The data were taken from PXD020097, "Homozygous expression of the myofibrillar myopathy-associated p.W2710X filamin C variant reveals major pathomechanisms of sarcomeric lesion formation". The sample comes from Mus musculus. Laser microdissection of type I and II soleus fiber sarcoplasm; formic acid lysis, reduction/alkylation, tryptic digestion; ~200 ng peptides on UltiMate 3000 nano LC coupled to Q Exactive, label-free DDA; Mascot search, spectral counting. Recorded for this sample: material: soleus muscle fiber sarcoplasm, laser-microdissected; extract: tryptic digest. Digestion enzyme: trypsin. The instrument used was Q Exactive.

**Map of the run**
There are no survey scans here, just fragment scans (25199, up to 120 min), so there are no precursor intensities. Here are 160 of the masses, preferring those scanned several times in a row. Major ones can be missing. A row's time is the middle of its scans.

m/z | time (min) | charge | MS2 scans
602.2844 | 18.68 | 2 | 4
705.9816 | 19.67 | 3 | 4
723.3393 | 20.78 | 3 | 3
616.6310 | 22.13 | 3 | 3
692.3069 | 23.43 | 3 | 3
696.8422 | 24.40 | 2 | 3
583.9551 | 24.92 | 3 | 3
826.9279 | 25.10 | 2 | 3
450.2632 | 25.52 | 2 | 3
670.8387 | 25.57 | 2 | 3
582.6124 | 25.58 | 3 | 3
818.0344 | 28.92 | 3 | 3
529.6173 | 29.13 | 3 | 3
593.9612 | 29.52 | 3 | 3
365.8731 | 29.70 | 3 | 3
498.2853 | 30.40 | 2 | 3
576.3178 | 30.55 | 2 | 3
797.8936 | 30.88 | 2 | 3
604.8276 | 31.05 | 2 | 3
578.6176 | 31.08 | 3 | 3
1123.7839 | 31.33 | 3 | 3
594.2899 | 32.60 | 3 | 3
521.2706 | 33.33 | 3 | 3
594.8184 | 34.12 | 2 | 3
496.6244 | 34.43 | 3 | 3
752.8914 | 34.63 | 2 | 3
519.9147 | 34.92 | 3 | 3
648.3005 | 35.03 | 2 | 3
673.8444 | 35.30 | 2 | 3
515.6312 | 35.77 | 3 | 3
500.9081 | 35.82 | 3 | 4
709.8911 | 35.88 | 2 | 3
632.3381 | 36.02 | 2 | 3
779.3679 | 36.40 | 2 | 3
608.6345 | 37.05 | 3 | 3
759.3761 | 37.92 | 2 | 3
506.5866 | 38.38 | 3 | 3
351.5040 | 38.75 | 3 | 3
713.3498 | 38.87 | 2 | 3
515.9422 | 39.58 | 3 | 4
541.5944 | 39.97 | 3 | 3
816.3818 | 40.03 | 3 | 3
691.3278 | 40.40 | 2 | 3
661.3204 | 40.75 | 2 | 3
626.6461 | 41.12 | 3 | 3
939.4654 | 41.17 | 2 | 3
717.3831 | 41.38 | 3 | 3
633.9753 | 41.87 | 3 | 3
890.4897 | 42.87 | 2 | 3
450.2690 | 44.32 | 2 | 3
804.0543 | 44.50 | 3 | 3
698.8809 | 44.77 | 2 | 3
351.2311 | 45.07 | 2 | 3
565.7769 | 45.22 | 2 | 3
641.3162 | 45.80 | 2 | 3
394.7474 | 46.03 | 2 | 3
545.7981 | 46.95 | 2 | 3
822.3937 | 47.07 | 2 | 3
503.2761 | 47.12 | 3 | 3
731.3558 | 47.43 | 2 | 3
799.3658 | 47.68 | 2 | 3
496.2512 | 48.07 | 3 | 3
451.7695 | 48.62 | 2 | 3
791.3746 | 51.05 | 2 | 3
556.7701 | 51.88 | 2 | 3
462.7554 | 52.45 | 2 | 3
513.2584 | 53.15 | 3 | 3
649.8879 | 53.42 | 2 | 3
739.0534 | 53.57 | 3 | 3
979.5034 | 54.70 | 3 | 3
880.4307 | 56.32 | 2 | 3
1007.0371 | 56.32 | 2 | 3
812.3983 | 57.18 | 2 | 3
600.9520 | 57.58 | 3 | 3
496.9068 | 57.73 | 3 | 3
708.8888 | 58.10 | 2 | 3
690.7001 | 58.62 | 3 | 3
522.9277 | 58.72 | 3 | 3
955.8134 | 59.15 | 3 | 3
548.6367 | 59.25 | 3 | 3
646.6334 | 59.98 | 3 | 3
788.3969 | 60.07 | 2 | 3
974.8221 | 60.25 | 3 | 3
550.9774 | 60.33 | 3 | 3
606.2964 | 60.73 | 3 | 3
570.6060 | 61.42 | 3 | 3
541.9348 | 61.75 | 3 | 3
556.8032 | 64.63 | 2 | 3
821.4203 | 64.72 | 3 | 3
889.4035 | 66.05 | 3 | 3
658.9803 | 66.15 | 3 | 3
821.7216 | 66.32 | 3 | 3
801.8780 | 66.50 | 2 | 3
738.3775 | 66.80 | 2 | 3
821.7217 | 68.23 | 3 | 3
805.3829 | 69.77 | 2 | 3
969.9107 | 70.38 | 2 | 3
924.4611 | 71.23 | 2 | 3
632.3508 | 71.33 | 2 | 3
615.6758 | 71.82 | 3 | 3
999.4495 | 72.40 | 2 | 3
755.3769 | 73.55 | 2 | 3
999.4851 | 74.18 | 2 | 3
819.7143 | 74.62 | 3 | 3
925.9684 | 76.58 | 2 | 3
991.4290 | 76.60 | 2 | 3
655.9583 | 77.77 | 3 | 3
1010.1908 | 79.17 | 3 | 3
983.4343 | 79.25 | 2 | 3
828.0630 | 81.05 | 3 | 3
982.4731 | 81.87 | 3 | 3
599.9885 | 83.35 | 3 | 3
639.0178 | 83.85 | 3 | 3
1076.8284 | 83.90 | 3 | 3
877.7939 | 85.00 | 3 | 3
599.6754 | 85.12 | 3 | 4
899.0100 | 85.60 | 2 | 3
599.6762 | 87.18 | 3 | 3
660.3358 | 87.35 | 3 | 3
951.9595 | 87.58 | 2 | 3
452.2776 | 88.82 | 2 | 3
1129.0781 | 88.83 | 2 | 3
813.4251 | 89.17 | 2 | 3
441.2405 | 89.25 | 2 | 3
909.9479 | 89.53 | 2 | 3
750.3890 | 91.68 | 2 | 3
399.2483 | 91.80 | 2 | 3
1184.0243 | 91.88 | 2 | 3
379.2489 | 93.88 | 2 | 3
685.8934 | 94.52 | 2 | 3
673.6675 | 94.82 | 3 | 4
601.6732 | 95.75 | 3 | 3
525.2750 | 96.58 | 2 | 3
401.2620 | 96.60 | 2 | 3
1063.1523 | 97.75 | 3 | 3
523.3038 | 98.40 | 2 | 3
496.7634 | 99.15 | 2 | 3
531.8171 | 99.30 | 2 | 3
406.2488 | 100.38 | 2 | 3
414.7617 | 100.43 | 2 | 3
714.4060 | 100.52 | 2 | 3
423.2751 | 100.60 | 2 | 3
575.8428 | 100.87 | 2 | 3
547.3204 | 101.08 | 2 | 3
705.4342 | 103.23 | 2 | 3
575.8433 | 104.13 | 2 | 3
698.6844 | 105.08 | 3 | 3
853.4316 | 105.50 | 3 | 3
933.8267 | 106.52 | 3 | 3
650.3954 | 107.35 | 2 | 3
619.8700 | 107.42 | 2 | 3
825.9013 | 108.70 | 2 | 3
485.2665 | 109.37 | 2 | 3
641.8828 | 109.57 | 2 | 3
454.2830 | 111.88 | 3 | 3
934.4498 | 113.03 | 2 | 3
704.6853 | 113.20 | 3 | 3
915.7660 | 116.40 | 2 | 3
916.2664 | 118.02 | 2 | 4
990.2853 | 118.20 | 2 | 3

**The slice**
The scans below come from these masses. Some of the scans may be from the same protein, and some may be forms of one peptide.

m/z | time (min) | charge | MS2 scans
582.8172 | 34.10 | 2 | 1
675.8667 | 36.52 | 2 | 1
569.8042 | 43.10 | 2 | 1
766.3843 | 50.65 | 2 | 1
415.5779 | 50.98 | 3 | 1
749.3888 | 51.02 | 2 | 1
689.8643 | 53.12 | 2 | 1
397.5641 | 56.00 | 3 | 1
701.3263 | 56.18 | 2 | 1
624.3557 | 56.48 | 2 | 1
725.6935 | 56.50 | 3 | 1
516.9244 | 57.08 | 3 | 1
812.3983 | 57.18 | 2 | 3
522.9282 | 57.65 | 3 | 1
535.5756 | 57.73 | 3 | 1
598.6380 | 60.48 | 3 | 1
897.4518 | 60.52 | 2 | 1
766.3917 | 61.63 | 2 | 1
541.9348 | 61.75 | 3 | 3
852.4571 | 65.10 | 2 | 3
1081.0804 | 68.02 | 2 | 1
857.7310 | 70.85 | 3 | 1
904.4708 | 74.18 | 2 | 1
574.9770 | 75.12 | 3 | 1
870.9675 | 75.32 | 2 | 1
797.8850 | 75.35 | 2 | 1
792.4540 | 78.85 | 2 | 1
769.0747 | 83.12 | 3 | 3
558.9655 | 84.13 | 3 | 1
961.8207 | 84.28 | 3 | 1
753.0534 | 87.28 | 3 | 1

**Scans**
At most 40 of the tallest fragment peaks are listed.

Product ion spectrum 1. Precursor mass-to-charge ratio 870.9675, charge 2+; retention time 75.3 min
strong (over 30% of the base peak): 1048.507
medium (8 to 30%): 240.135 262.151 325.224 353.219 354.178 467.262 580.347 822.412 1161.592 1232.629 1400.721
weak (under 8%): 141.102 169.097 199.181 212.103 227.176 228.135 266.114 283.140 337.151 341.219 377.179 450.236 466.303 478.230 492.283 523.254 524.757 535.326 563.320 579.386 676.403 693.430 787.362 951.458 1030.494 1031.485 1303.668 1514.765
Best hit: ILNPAAIPEGQFIDSR
Confidence in the match: 99%
Runners-up: none in contention
Assigned peaks:
y2: 262.15
y3: 377.18
y7: 822.41
y8: 951.46
y9: 1048.51
y9²⁺: 524.76
y10: 1161.59
y11: 1232.63
y12: 1303.67
y13: 1400.72
y14: 1514.77
b2: 227.18
b3: 341.22
b6: 580.35
b7: 693.43
y9-H2O: 1030.49
y9-NH3: 1031.49
b5-NH3: 492.28
b6-NH3: 563.32
b7-NH3: 676.40
a2: 199.18
int(PA-CO): 141.10
int(PA): 169.10
int(NP): 212.10
int(LN): 228.14
int(PAA): 240.14
int(NPA): 283.14
int(PAAI): 353.22
int(NPAA): 354.18

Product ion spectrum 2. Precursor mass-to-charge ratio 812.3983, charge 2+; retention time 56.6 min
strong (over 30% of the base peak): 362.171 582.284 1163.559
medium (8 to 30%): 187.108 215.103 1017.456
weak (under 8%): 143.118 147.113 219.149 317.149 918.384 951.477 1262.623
Best hit: DVFVPDDK(cam)EEFVK
Confidence in the match: 10%
Runners-up: DVFVPDDKEE(cam)FVK (confidence 10%); DVFVPDDKE(cam)EFVK (confidence 10%); DVFVPDD(cam)KEEFVK (confidence 5%); anything else (confidence 65%)
The peaks do not settle the modification site.
Assigned peaks (best match):
y1: 147.11
y7: 951.48
y9: 1163.56
y9²⁺: 582.28
y10: 1262.62
b2: 215.10
b3: 362.17
a2: 187.11

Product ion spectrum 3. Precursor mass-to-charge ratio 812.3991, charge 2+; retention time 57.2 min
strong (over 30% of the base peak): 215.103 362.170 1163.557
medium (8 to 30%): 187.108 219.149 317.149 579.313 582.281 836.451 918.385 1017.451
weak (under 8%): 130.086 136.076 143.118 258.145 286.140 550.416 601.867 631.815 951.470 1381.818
Best hit: DVFVPDDKEE(cam)FVK
Confidence in the match: 45%
Runners-up: DVFVPDDKEEFVK(cam) (confidence 20%); anything else (confidence 35%)
The peaks do not settle the modification site.
Assigned peaks (best match):
y4: 579.31
y6: 836.45
y7: 951.47
y9: 1163.56
y9²⁺: 582.28
y10²⁺: 631.82
b2: 215.10
b3: 362.17
y1-NH3: 130.09
a2: 187.11
int(KE): 258.15

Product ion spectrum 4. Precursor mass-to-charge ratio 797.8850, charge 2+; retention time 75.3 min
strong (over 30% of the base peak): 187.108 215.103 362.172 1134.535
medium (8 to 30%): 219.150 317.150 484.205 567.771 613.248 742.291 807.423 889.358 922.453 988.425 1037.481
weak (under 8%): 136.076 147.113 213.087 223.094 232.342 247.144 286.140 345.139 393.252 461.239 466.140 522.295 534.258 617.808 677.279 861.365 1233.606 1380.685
Best hit: DVFVPDDK(fo)EEFVK
Confidence in the match: 90%
Runners-up: none in contention
Assigned peaks:
y1: 147.11
y3: 393.25
y4: 522.30
y6: 807.42
y7: 922.45
y8: 1037.48
y9: 1134.54
y9²⁺: 567.77
y10: 1233.61
y11: 1380.69
b2: 215.10
b3: 362.17
b4: 461.24
a2: 187.11
int(PD): 213.09
int(VF-CO): 219.15
int(VF): 247.14
int(K(fo)E): 286.14
int(PDDK(fo)): 484.21
int(PDDK(fo)E): 613.25
int(PDDK(fo)EE): 742.29

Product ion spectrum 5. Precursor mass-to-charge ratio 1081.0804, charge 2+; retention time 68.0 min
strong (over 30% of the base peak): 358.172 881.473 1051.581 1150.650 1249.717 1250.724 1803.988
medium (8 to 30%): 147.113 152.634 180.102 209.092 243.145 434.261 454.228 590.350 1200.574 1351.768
Best hit: NKDPLNETVVGLYQK(fo)SSLK
Confidence in the match: 90%
Runners-up: none in contention
Assigned peaks:
y1: 147.11
y4: 434.26
y5: 590.35
y7: 881.47
y9: 1051.58
y10: 1150.65
y11: 1249.72
y16: 1803.99
b2: 243.15
b3: 358.17
int(PLNE): 454.23
y11 13C: 1250.72

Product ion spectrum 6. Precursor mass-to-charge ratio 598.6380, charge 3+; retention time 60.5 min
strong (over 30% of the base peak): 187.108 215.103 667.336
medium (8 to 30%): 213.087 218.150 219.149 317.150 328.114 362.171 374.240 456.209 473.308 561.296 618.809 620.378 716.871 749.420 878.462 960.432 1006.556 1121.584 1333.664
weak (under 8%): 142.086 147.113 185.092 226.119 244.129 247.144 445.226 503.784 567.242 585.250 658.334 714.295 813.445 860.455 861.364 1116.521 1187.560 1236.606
Against scan 4, this peptide measures about 199.14 Da heavier. Recurring here: scan 4's b2, b3 and y1. Shifted by that mass, divided by the ion's charge: that scan's y6 to 1006.56 (y8 here), y7 to 1121.58 (y9 here), y8 to 1236.61 (y10 here), y9 to 1333.66 (y11 here), y9²⁺ to 667.34 (y11²⁺ here).
Best hit: DVFVPDDKEEFVK(fo)AK
Confidence in the match: 90%
Runners-up: none in contention
Assigned peaks:
y1: 147.11
y2: 218.15
y3: 374.24
y4: 473.31
y5: 620.38
y6: 749.42
y7: 878.46
y8: 1006.56
y8²⁺: 503.78
y9: 1121.58
y9²⁺: 561.30
y10: 1236.61
y10²⁺: 618.81
y11: 1333.66
y11²⁺: 667.34
y12²⁺: 716.87
b2: 215.10
b3: 362.17
y7-H2O: 860.46
y11-H2O²⁺: 658.33
a2: 187.11
int(PD-CO): 185.09
int(PD): 213.09
int(VF-CO): 219.15
int(DK): 244.13
int(VF): 247.14
int(PDD): 328.11
int(PDDK): 456.21
int(PDDKE): 585.25
int(PDDKEE): 714.30

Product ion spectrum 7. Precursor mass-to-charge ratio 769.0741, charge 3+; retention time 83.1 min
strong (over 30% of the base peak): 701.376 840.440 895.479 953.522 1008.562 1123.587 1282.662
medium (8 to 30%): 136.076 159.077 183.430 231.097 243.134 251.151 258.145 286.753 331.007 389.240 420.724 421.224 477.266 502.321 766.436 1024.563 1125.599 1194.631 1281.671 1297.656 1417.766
Best hit: IHFGATGK(fo)LASADIETYLLEK
Confidence in the match: 90%
Runners-up: none in contention
Assigned peaks:
y3: 389.24
y4: 502.32
y6: 766.44
y7: 895.48
y8: 1008.56
y9: 1123.59
y10: 1194.63
y11: 1281.67
b2: 251.15
b8: 840.44
b8²⁺: 420.72
b9: 953.52
b9²⁺: 477.27
b10: 1024.56
b13: 1297.66
y2-H2O: 258.15
int(TG): 159.08
int(ET): 231.10
int(IE): 243.13
imm. Y: 136.08
b8²⁺ 13C: 421.22

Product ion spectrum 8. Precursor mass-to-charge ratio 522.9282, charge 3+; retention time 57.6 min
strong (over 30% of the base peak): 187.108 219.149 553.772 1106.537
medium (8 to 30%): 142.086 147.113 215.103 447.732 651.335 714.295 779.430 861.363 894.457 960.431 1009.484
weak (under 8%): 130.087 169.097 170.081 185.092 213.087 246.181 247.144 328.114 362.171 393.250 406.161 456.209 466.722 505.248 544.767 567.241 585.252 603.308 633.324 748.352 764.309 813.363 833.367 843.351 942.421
Compared with scan 4, the neutral mass is about 27.99 Da lighter. The peaks in common include that scan's b2, b3, y1 and y3. Shifted by that mass, divided by the ion's charge: that scan's y6 to 779.43, y7 to 894.46, y8 to 1009.48, y9 to 1106.54, y9²⁺ to 553.77.
Best hit: DVFVPDDKEEFVK
Confidence in the match: 99%
Runners-up: none in contention
Assigned peaks:
y1: 147.11
y2: 246.18
y3: 393.25
y5: 651.34
y6: 779.43
y7: 894.46
y7²⁺: 447.73
y8: 1009.48
y8²⁺: 505.25
y9: 1106.54
y9²⁺: 553.77
y10²⁺: 603.31
b2: 215.10
b3: 362.17
y1-NH3: 130.09
y5-H2O: 633.32
y9-H2O²⁺: 544.77
a2: 187.11
int(PD-CO): 185.09
int(PD): 213.09
int(VF-CO): 219.15
int(VF): 247.14
int(PDD): 328.11
int(EEF): 406.16
int(PDDK): 456.21
int(PDDKE): 585.25
int(PDDKEE): 714.30

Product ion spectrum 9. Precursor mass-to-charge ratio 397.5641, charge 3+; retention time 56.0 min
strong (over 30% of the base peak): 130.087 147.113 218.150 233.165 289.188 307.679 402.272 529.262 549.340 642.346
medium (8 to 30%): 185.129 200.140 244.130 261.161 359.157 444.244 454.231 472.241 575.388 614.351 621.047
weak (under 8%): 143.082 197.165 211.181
Best hit: GLKDDLFLAAK
Confidence in the match: 99%
Runners-up: none in contention
Assigned peaks:
y1: 147.11
y2: 218.15
y3: 289.19
y4: 402.27
y5: 549.34
b5: 529.26
b6: 642.35
y1-NH3: 130.09
y2-H2O: 200.14
a6: 614.35
int(AA): 143.08
int(LA): 185.13
int(LF-CO): 233.17
int(KD): 244.13
int(LF): 261.16
int(KDD): 359.16
int(LKDD): 472.24

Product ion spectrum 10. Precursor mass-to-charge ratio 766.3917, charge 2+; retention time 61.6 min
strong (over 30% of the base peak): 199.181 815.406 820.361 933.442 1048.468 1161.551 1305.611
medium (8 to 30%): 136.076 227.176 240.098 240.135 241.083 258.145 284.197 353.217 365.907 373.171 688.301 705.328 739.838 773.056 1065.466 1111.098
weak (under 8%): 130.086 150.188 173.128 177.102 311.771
Best hit: LLGSLDIDH(ox)NQYK
Confidence in the match: 70%
Runners-up: anything else (confidence 30%)
Assigned peaks:
y5: 705.33
y6: 820.36
y7: 933.44
y8: 1048.47
y9: 1161.55
y11: 1305.61
b2: 227.18
b3: 284.20
y1-NH3: 130.09
y5-NH3: 688.30
b4-H2O: 353.22
a2: 199.18
int(LGS-H2O): 240.14
int(LGS): 258.15
int(GSLD): 373.17
imm. Y: 136.08

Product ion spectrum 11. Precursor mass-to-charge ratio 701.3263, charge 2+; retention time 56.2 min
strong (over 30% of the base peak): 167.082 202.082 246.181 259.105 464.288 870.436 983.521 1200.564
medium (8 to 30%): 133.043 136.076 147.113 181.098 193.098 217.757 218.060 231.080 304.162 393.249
Best hit: SNGC(cam)INYEAFVK
Confidence in the match: 99%
Runners-up: none in contention
Assigned peaks:
y1: 147.11
y2: 246.18
y3: 393.25
y4: 464.29
y7: 870.44
y8: 983.52
y10: 1200.56
b2: 202.08
b3: 259.11
int(GC(cam)): 218.06
imm. C(cam): 133.04
imm. Y: 136.08

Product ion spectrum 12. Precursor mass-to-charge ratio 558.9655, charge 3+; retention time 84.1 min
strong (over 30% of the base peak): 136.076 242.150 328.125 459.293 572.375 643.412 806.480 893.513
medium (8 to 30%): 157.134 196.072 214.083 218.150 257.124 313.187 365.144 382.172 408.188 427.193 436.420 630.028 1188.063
Best hit: (fo)-GQNVQQVSYAIGALAK
Confidence in the match: 85%
Runners-up: anything else (confidence 15%)
Assigned peaks:
y2: 218.15
y5: 459.29
y6: 572.38
y7: 643.41
y8: 806.48
y9: 893.51
b2: 214.08
b3: 328.13
b4: 427.19
b2-H2O: 196.07
int(AIG): 242.15
int(QQ): 257.12
int(AIGA): 313.19
imm. Y: 136.08

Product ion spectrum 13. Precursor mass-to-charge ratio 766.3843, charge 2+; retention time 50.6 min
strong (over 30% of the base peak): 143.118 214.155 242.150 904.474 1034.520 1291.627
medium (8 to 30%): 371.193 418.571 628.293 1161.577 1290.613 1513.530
Best hit: LQEQEK(cam)ERQMR
Confidence in the match: 15%
Runners-up: LQEQEKE(cam)RQMR (confidence 15%); LQEQEKERQM(cam)R (confidence 10%); anything else (confidence 60%)
The peaks do not settle the modification site.
Assigned peaks (best match):
y6: 904.47
y8: 1161.58
y9: 1290.61
b2: 242.15
b3: 371.19
b5: 628.29
a2: 214.16
y9 13C: 1291.63

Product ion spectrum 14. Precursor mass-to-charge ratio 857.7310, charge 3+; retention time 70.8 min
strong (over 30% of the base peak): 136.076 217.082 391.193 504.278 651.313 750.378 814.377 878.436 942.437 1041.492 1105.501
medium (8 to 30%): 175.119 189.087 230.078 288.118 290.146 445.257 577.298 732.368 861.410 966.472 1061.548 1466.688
Best hit: SEAPPHIFSISDNAYQYM(ox)LTDR
Confidence in the match: 99%
Runners-up: none in contention
Assigned peaks:
y1: 175.12
y2: 290.15
y3: 391.19
y4: 504.28
y5: 651.31
y6: 814.38
y7: 942.44
y8: 1105.50
b2: 217.08
b3: 288.12
b7: 732.37
b9: 966.47
b14: 1466.69
y6-CH4SO: 750.38
y7-CH4SO: 878.44
b10-H2O: 1061.55
a2: 189.09
int(DN): 230.08
int(PPHI): 445.26
imm. Y: 136.08

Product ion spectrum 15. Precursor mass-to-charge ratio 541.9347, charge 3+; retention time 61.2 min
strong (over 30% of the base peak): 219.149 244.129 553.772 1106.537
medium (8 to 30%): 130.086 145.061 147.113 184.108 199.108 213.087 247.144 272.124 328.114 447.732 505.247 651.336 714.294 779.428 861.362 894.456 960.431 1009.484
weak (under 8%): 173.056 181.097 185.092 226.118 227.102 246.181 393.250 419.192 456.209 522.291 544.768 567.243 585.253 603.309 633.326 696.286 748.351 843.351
Against scan 8, the neutral mass is about 57.02 Da heavier. The peaks in common include scan 8's y6, y7, y7²⁺, y8, y8²⁺, y9, y9²⁺ and y10²⁺. Moved by the same mass: that scan's b2 to 272.12, b3 to 419.19.
Best hit: (cam)-DVFVPDDKEEFVK
Confidence in the match: 85%
Runners-up: anything else (confidence 15%)
Assigned peaks:
y1: 147.11
y2: 246.18
y3: 393.25
y4: 522.29
y5: 651.34
y6: 779.43
y7: 894.46
y7²⁺: 447.73
y8: 1009.48
y8²⁺: 505.25
y9: 1106.54
y9²⁺: 553.77
y10²⁺: 603.31
b1: 173.06
b2: 272.12
b3: 419.19
y1-NH3: 130.09
y5-H2O: 633.33
y9-H2O²⁺: 544.77
a1: 145.06
a2: 244.13
int(PD-CO): 185.09
int(PD): 213.09
int(VF-CO): 219.15
int(VF): 247.14
int(PDD): 328.11
int(PDDK): 456.21
int(PDDKE): 585.25
int(PDDKEE): 714.29

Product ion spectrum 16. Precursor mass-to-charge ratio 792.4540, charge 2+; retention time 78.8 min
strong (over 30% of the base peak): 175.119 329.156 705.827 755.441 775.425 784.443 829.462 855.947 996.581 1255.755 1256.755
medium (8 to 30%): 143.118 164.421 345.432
Best hit: (cam)-RDSLLIIQWNIR
Confidence in the match: 35%
Runners-up: anything else (confidence 65%)
Assigned peaks:
y1: 175.12
y6: 829.46
y10: 1255.76
b2: 329.16
b6: 755.44
b8: 996.58
y10 13C: 1256.76

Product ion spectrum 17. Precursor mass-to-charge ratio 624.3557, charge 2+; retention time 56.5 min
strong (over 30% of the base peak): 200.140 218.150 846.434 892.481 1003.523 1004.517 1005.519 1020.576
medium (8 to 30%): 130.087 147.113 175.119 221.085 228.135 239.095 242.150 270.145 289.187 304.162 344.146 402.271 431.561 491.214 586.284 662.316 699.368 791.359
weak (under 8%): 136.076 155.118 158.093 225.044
Compared with scan 9, this peptide measures about 57.03 Da heavier. Shared peaks include scan 9's y1, y2, y3 and y4. Shifted by that mass: that scan's b5 to 586.28, b6 to 699.37.
Best hit: (cam)-GLKDDLFLAAK
Confidence in the match: 70%
Runners-up: anything else (confidence 30%)
Assigned peaks:
y1: 147.11
y2: 218.15
y3: 289.19
y4: 402.27
y8: 892.48
y9: 1020.58
b2: 228.14
b5: 586.28
b6: 699.37
b7: 846.43
y1-NH3: 130.09
a2: 200.14
int(DDL): 344.15
int(DDLF): 491.21

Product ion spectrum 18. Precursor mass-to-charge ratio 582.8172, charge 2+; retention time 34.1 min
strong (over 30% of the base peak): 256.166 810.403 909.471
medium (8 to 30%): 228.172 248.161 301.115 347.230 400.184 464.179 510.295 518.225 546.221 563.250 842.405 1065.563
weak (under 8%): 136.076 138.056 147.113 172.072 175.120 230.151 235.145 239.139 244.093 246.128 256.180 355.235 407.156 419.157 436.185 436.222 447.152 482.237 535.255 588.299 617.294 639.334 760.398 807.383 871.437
Best hit: VK(fo)VGNEYVTK
Confidence in the match: 90%
Runners-up: none in contention
Assigned peaks:
y1: 147.11
y2: 248.16
y3: 347.23
y4: 510.30
y5: 639.33
y7: 810.40
y8: 909.47
y9: 1065.56
b2: 256.17
b3: 355.24
y2-H2O: 230.15
b2-NH3: 239.14
a2: 228.17
int(GN): 172.07
int(NE): 244.09
int(GNE): 301.12
int(VGNE): 400.18
int(NEY): 407.16
int(GNEY): 464.18
imm. Y: 136.08

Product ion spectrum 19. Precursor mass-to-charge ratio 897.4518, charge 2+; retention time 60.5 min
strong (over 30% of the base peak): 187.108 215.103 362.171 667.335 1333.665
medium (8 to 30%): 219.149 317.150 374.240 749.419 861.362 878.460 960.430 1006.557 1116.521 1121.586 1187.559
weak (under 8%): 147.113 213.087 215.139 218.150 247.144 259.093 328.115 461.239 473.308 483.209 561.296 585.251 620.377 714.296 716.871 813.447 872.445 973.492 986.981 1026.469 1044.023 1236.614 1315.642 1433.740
Same neutral mass as scan 6, in a different charge state and at about the same time. The peaks in common include that scan's y7, y8, y9, y9²⁺, y10, y11, y11²⁺ and y12²⁺.
Best hit: DVFVPDDKEEFVK(fo)AK
Confidence in the match: 90%
Runners-up: none in contention
Assigned peaks:
y1: 147.11
y2: 218.15
y3: 374.24
y4: 473.31
y5: 620.38
y6: 749.42
y7: 878.46
y8: 1006.56
y9: 1121.59
y9²⁺: 561.30
y10: 1236.61
y11: 1333.67
y11²⁺: 667.34
y12²⁺: 716.87
b2: 215.10
b3: 362.17
b4: 461.24
y11-H2O: 1315.64
a2: 187.11
int(PD): 213.09
int(VF-CO): 219.15
int(VF): 247.14
int(EE): 259.09
int(PDD): 328.12
int(PDDKE): 585.25
int(PDDKEE): 714.30

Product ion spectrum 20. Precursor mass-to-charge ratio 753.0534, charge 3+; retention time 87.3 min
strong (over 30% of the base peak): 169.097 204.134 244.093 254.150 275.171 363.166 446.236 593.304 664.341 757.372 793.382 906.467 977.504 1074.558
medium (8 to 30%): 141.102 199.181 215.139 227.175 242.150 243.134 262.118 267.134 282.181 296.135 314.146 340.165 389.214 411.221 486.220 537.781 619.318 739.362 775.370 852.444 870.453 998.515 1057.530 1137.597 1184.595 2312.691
Best hit: unidentified

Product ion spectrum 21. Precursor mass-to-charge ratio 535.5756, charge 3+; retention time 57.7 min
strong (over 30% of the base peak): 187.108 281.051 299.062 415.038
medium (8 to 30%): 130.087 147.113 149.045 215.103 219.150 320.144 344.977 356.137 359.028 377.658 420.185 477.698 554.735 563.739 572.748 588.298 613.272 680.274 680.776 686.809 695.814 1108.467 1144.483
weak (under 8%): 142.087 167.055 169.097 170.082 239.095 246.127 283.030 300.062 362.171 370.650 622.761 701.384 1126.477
Against scan 8, the neutral mass is about 37.94 Da heavier. Recurring here: scan 8's b2, b3 and y1. Moved by the same mass, divided by the ion's charge: scan 8's y9 to 1144.48, y9²⁺ to 572.75.
Best hit: DVFVPDDKEEFVK with a calcium ion in place of two protons (+37.947 Da) (unlocalised)
Confidence in the match: 90%
Runners-up: none in contention
Assigned peaks:
y1: 147.11
y9: 1144.48
y9²⁺: 572.75
y11²⁺: 695.81
b2: 215.10
b3: 362.17
b8²⁺: 477.70
b11²⁺: 680.27
y1-NH3: 130.09
y9-H2O: 1126.48
y9-H2O²⁺: 563.74
y10-H2O²⁺: 613.27
y11-H2O²⁺: 686.81
a2: 187.11
b11²⁺ 13C: 680.78

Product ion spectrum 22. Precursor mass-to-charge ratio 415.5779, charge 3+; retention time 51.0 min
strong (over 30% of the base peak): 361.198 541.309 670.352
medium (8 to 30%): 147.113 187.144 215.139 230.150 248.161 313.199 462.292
Best hit: (cam)-RVLDELTLTK
Confidence in the match: 70%
Runners-up: anything else (confidence 30%)
Assigned peaks:
y1: 147.11
y2: 248.16
y4: 462.29
b2: 313.20
b4: 541.31
b5: 670.35
y2-H2O: 230.15
int(LT-CO): 187.14
int(LT): 215.14

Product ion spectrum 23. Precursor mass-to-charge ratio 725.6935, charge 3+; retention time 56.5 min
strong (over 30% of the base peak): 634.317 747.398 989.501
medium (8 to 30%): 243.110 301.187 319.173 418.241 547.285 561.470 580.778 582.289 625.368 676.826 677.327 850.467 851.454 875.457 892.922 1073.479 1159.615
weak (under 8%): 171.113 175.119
Best hit: AGLGTAESQNSGLGGQLSEVSGR
Confidence in the match: 90%
Runners-up: none in contention
Assigned peaks:
y1: 175.12
y3: 319.17
y4: 418.24
y5: 547.29
y6: 634.32
y7: 747.40
y8: 875.46
y10: 989.50
y12: 1159.62
b12: 1073.48
b7-H2O: 582.29
int(GL): 171.11
int(QN): 243.11

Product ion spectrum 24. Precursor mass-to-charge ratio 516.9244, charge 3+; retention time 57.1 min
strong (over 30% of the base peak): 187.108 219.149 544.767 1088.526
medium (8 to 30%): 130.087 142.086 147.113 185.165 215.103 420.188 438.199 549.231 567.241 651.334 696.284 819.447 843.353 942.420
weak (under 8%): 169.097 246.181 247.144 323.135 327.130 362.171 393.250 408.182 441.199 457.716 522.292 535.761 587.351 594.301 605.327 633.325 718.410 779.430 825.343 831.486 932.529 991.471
Best hit: DVFVPD(-h2o)DKEEFVK
Confidence in the match: 45%
Runners-up: DVFVPDD(-h2o)KEEFVK (confidence 45%)
The peaks do not settle the modification site.
Assigned peaks (best match):
y1: 147.11
y2: 246.18
y3: 393.25
y4: 522.29
y5: 651.33
y6: 779.43
y8: 991.47
y9: 1088.53
y9²⁺: 544.77
y10²⁺: 594.30
b2: 215.10
b3: 362.17
y1-NH3: 130.09
y5-H2O: 633.33
y9-H2O²⁺: 535.76
a2: 187.11
int(VF-CO): 219.15
int(VF): 247.14
int(PD(-h2o)DK): 438.20
int(PD(-h2o)DKE): 567.24
int(PD(-h2o)DKEE): 696.28

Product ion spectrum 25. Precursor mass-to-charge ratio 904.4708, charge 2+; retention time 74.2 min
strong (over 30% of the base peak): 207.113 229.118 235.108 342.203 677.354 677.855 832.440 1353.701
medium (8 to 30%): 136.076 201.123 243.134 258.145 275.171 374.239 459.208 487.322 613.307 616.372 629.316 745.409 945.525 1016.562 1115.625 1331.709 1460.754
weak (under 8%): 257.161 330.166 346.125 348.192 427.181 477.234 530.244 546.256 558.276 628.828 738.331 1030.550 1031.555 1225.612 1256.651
Best hit: AYLESEVAISEELVQK
Confidence in the match: 99%
Runners-up: none in contention
Assigned peaks:
y2: 275.17
y3: 374.24
y4: 487.32
y5: 616.37
y6: 745.41
y7: 832.44
y8: 945.53
y9: 1016.56
y10: 1115.63
y12: 1331.71
y13: 1460.75
b2: 235.11
b3: 348.19
b4: 477.23
y2-H2O: 257.16
y2-NH3: 258.15
b5-H2O: 546.26
a2: 207.11
int(LES): 330.17
int(ESE): 346.13
int(LESE): 459.21
imm. Y: 136.08
Another precursor seems to contribute: DILIPPEGELDAELRK, charge 2, m/z 904.49; its peaks: b2 229.12, b3 342.20, y9 1030.55, y11 1256.65, y12 1353.70

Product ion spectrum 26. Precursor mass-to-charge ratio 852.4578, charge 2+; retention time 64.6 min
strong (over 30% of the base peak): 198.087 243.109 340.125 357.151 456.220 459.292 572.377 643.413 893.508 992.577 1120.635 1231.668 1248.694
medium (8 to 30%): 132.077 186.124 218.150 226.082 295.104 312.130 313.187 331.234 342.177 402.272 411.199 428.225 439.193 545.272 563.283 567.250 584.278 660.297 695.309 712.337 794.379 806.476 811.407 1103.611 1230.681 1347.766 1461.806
Best hit: no reliable match

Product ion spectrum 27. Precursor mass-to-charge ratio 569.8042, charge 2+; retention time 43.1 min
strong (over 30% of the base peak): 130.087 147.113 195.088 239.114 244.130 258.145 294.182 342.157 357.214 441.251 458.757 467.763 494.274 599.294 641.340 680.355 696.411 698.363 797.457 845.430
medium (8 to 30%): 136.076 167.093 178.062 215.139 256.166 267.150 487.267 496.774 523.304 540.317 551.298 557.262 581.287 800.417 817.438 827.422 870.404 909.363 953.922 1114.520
Best hit: FGHTK(fo)VFFK
Confidence in the match: 90%
Runners-up: none in contention
Assigned peaks:
y1: 147.11
y2: 294.18
y3: 441.25
y4: 540.32
y5: 696.41
y6: 797.46
y7²⁺: 467.76
b3: 342.16
b5: 599.29
b6: 698.36
b7: 845.43
y1-NH3: 130.09
y7-H2O²⁺: 458.76
y8-H2O²⁺: 487.27
b5-H2O: 581.29
b6-H2O: 680.36
b7-H2O: 827.42
a7: 817.44
int(GH-CO): 167.09
int(GH): 195.09
int(HT): 239.11
int(K(fo)V): 256.17
int(TK(fo)): 258.15
int(TK(fo)V): 357.21
int(HTK(fo)V): 494.27

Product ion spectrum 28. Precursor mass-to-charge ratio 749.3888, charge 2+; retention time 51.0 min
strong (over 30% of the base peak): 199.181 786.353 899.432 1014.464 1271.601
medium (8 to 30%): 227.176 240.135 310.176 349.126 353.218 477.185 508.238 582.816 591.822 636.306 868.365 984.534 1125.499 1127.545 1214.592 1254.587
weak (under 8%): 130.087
Best hit: LLGSLDID(-h2o)HNQYK
Confidence in the match: 85%
Runners-up: anything else (confidence 15%)
Assigned peaks:
y2: 310.18
y6: 786.35
y7: 899.43
y8: 1014.46
y9: 1127.55
y10: 1214.59
y11: 1271.60
y11²⁺: 636.31
b2: 227.18
y1-NH3: 130.09
y11-NH3: 1254.59
b4-H2O: 353.22
a2: 199.18
int(D(-h2o)HN): 349.13
int(D(-h2o)HNQ): 477.19

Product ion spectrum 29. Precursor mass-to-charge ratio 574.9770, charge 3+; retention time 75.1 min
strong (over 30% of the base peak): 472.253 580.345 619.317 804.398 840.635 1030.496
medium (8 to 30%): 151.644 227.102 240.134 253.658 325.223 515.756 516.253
Best hit: ILNPAAIPEGQFID(-h2o)SR
Confidence in the match: 30%
Runners-up: ILNPAAIPEGQFIDS(-h2o)R (confidence 10%); anything else (confidence 60%)
The peaks do not settle the modification site.
Assigned peaks (best match):
y4: 472.25
y5: 619.32
y7: 804.40
y9: 1030.50
y9²⁺: 515.76
b6: 580.35
int(PE): 227.10
int(PAA): 240.13
y9²⁺ 13C: 516.25

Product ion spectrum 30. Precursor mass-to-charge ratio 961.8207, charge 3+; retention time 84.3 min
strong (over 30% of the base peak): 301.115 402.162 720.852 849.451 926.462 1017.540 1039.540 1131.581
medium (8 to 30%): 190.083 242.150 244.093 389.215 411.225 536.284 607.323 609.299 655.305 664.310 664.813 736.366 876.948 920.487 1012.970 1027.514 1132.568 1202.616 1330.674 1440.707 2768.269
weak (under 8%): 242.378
Best hit: (cam)-DQTPGKGTLEDQIIQANPALEAFGNAK
Confidence in the match: 65%
Runners-up: anything else (confidence 35%)
Assigned peaks:
y4: 389.22
y5: 536.28
y6: 607.32
y7: 736.37
y8: 849.45
y9: 920.49
y10: 1017.54
y11: 1131.58
y12: 1202.62
y13: 1330.67
b2: 301.12
b3: 402.16
b12²⁺: 664.31
b13: 1440.71
b13²⁺: 720.85
b16²⁺: 876.95
b12-H2O²⁺: 655.31
int(QI): 242.15
int(DQ): 244.09
int(PALE): 411.23
b12²⁺ 13C: 664.81

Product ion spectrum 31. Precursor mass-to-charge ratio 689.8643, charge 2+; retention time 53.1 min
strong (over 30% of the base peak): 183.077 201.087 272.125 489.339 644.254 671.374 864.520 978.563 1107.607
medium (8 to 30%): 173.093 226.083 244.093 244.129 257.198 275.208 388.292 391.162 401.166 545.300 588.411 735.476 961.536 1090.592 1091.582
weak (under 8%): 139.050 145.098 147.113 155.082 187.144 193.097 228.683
Best hit: (fo)-TAAENEFVTLKK
Confidence in the match: 90%
Runners-up: none in contention
Assigned peaks:
y1: 147.11
y2: 275.21
y3: 388.29
y4: 489.34
y5: 588.41
y6: 735.48
y7: 864.52
y8: 978.56
y9: 1107.61
b2: 201.09
b3: 272.13
b4: 401.17
b6: 644.25
y2-H2O: 257.20
y8-NH3: 961.54
y9-H2O²⁺: 545.30
b2-H2O: 183.08
a2: 173.09
a3: 244.13
int(EN-H2O): 226.08
int(EN): 244.09
int(NEF): 391.16

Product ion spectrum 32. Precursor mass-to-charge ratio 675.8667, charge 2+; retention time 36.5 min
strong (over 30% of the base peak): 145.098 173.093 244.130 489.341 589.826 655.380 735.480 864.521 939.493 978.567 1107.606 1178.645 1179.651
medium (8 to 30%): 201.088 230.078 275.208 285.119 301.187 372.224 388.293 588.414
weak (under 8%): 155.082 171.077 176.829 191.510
Against scan 31, the neutral mass is about 28.00 Da lighter. The peaks in common include that scan's y2, y3, y4, y5, y6, y7, y8 and y9. Moved by the same mass: scan 31's b2 to 173.09, b3 to 244.13.
Best hit: TAAENEFVTLKK
Confidence in the match: 99%
Runners-up: none in contention
Assigned peaks:
y2: 275.21
y3: 388.29
y4: 489.34
y5: 588.41
y6: 735.48
y7: 864.52
y8: 978.57
y9: 1107.61
y10: 1178.65
y10²⁺: 589.83
b2: 173.09
b3: 244.13
b2-H2O: 155.08
a2: 145.10
int(AE): 201.09
y10 13C: 1179.65

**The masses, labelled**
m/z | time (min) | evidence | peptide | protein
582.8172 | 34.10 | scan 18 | VK(fo)VGNEYVTK | Myh7 (or a close relative)
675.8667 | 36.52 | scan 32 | TAAENEFVTLKK | KRT6A of Homo sapiens (or a close relative), a contaminant
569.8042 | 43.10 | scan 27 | FGHTK(fo)VFFK | Myh7 (or a close relative)
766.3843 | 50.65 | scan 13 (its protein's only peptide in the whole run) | LQEQEK(cam)ERQMR (only a guess) | Hgs, if the peptide is right (rests on one peptide)
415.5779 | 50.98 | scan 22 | (cam)-RVLDELTLTK (uncertain) | KRT10 of Homo sapiens (or a close relative), a contaminant, if the peptide is right
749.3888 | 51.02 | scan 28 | LLGSLDID(-h2o)HNQYK | Myh7 (or a close relative)
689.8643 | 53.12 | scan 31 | (fo)-TAAENEFVTLKK | KRT6A of Homo sapiens (or a close relative), a contaminant
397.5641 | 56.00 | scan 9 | GLKDDLFLAAK | Smyd1
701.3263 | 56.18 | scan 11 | SNGC(cam)INYEAFVK | Myl1 (or a close relative)
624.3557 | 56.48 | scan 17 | (cam)-GLKDDLFLAAK (uncertain) | Smyd1, if the peptide is right
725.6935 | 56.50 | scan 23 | AGLGTAESQNSGLGGQLSEVSGR | Synpo2l
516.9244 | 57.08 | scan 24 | DVFVPD(-h2o)DKEEFVK (site uncertain) | Myh7
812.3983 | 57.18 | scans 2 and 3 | DVFVPDDKEE(cam)FVK (only a guess) | Myh7, if the peptide is right
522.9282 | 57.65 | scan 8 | DVFVPDDKEEFVK | Myh7
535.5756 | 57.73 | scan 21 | DVFVPDDKEEFVK, carrying a calcium ion in place of two protons (+37.947 Da) at an undetermined site | Myh7
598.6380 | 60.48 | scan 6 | DVFVPDDKEEFVK(fo)AK | Myh7
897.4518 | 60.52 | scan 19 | DVFVPDDKEEFVK(fo)AK | Myh7
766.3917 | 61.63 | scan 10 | LLGSLDIDH(ox)NQYK (uncertain) | Myh7 (or a close relative), if the peptide is right
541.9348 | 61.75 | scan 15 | (cam)-DVFVPDDKEEFVK | Myh7
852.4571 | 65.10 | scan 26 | unknown | -
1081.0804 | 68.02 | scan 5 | NKDPLNETVVGLYQK(fo)SSLK | Myh7 (or a close relative)
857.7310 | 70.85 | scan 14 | SEAPPHIFSISDNAYQYM(ox)LTDR | Myh7 (or a close relative)
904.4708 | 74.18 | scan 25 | AYLESEVAISEELVQK | Rtn4
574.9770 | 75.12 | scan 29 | ILNPAAIPEGQFID(-h2o)SR (only a guess) | Myh7 (or a close relative), if the peptide is right
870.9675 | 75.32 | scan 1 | ILNPAAIPEGQFIDSR | Myh7 (or a close relative)
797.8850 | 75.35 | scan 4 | DVFVPDDK(fo)EEFVK | Myh7
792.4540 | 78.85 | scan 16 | (cam)-RDSLLIIQWNIR (only a guess) | Myh7, if the peptide is right
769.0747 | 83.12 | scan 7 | IHFGATGK(fo)LASADIETYLLEK | Myh7 (or a close relative)
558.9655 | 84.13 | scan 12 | (fo)-GQNVQQVSYAIGALAK | Myh7
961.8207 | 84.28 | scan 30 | (cam)-DQTPGKGTLEDQIIQANPALEAFGNAK (uncertain) | Myh7, if the peptide is right
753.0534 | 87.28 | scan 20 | unknown | -

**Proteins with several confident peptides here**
- Scans 1, 4, 5, 6, 7, 8, 12, 14, 15, 18, 19, 21, 24, 27 and 28: 10 peptides of Myosin-7 (Myh7, Q91Z83). These scans cover residues 36-50, 148-169, 250-270, 404-429, 597-615, 724-739 and 745-766 of its 1935 residues. 7 of the peptides could also come from a close relative. Scans 2, 3, 10, 16, 29 and 30 may belong here too.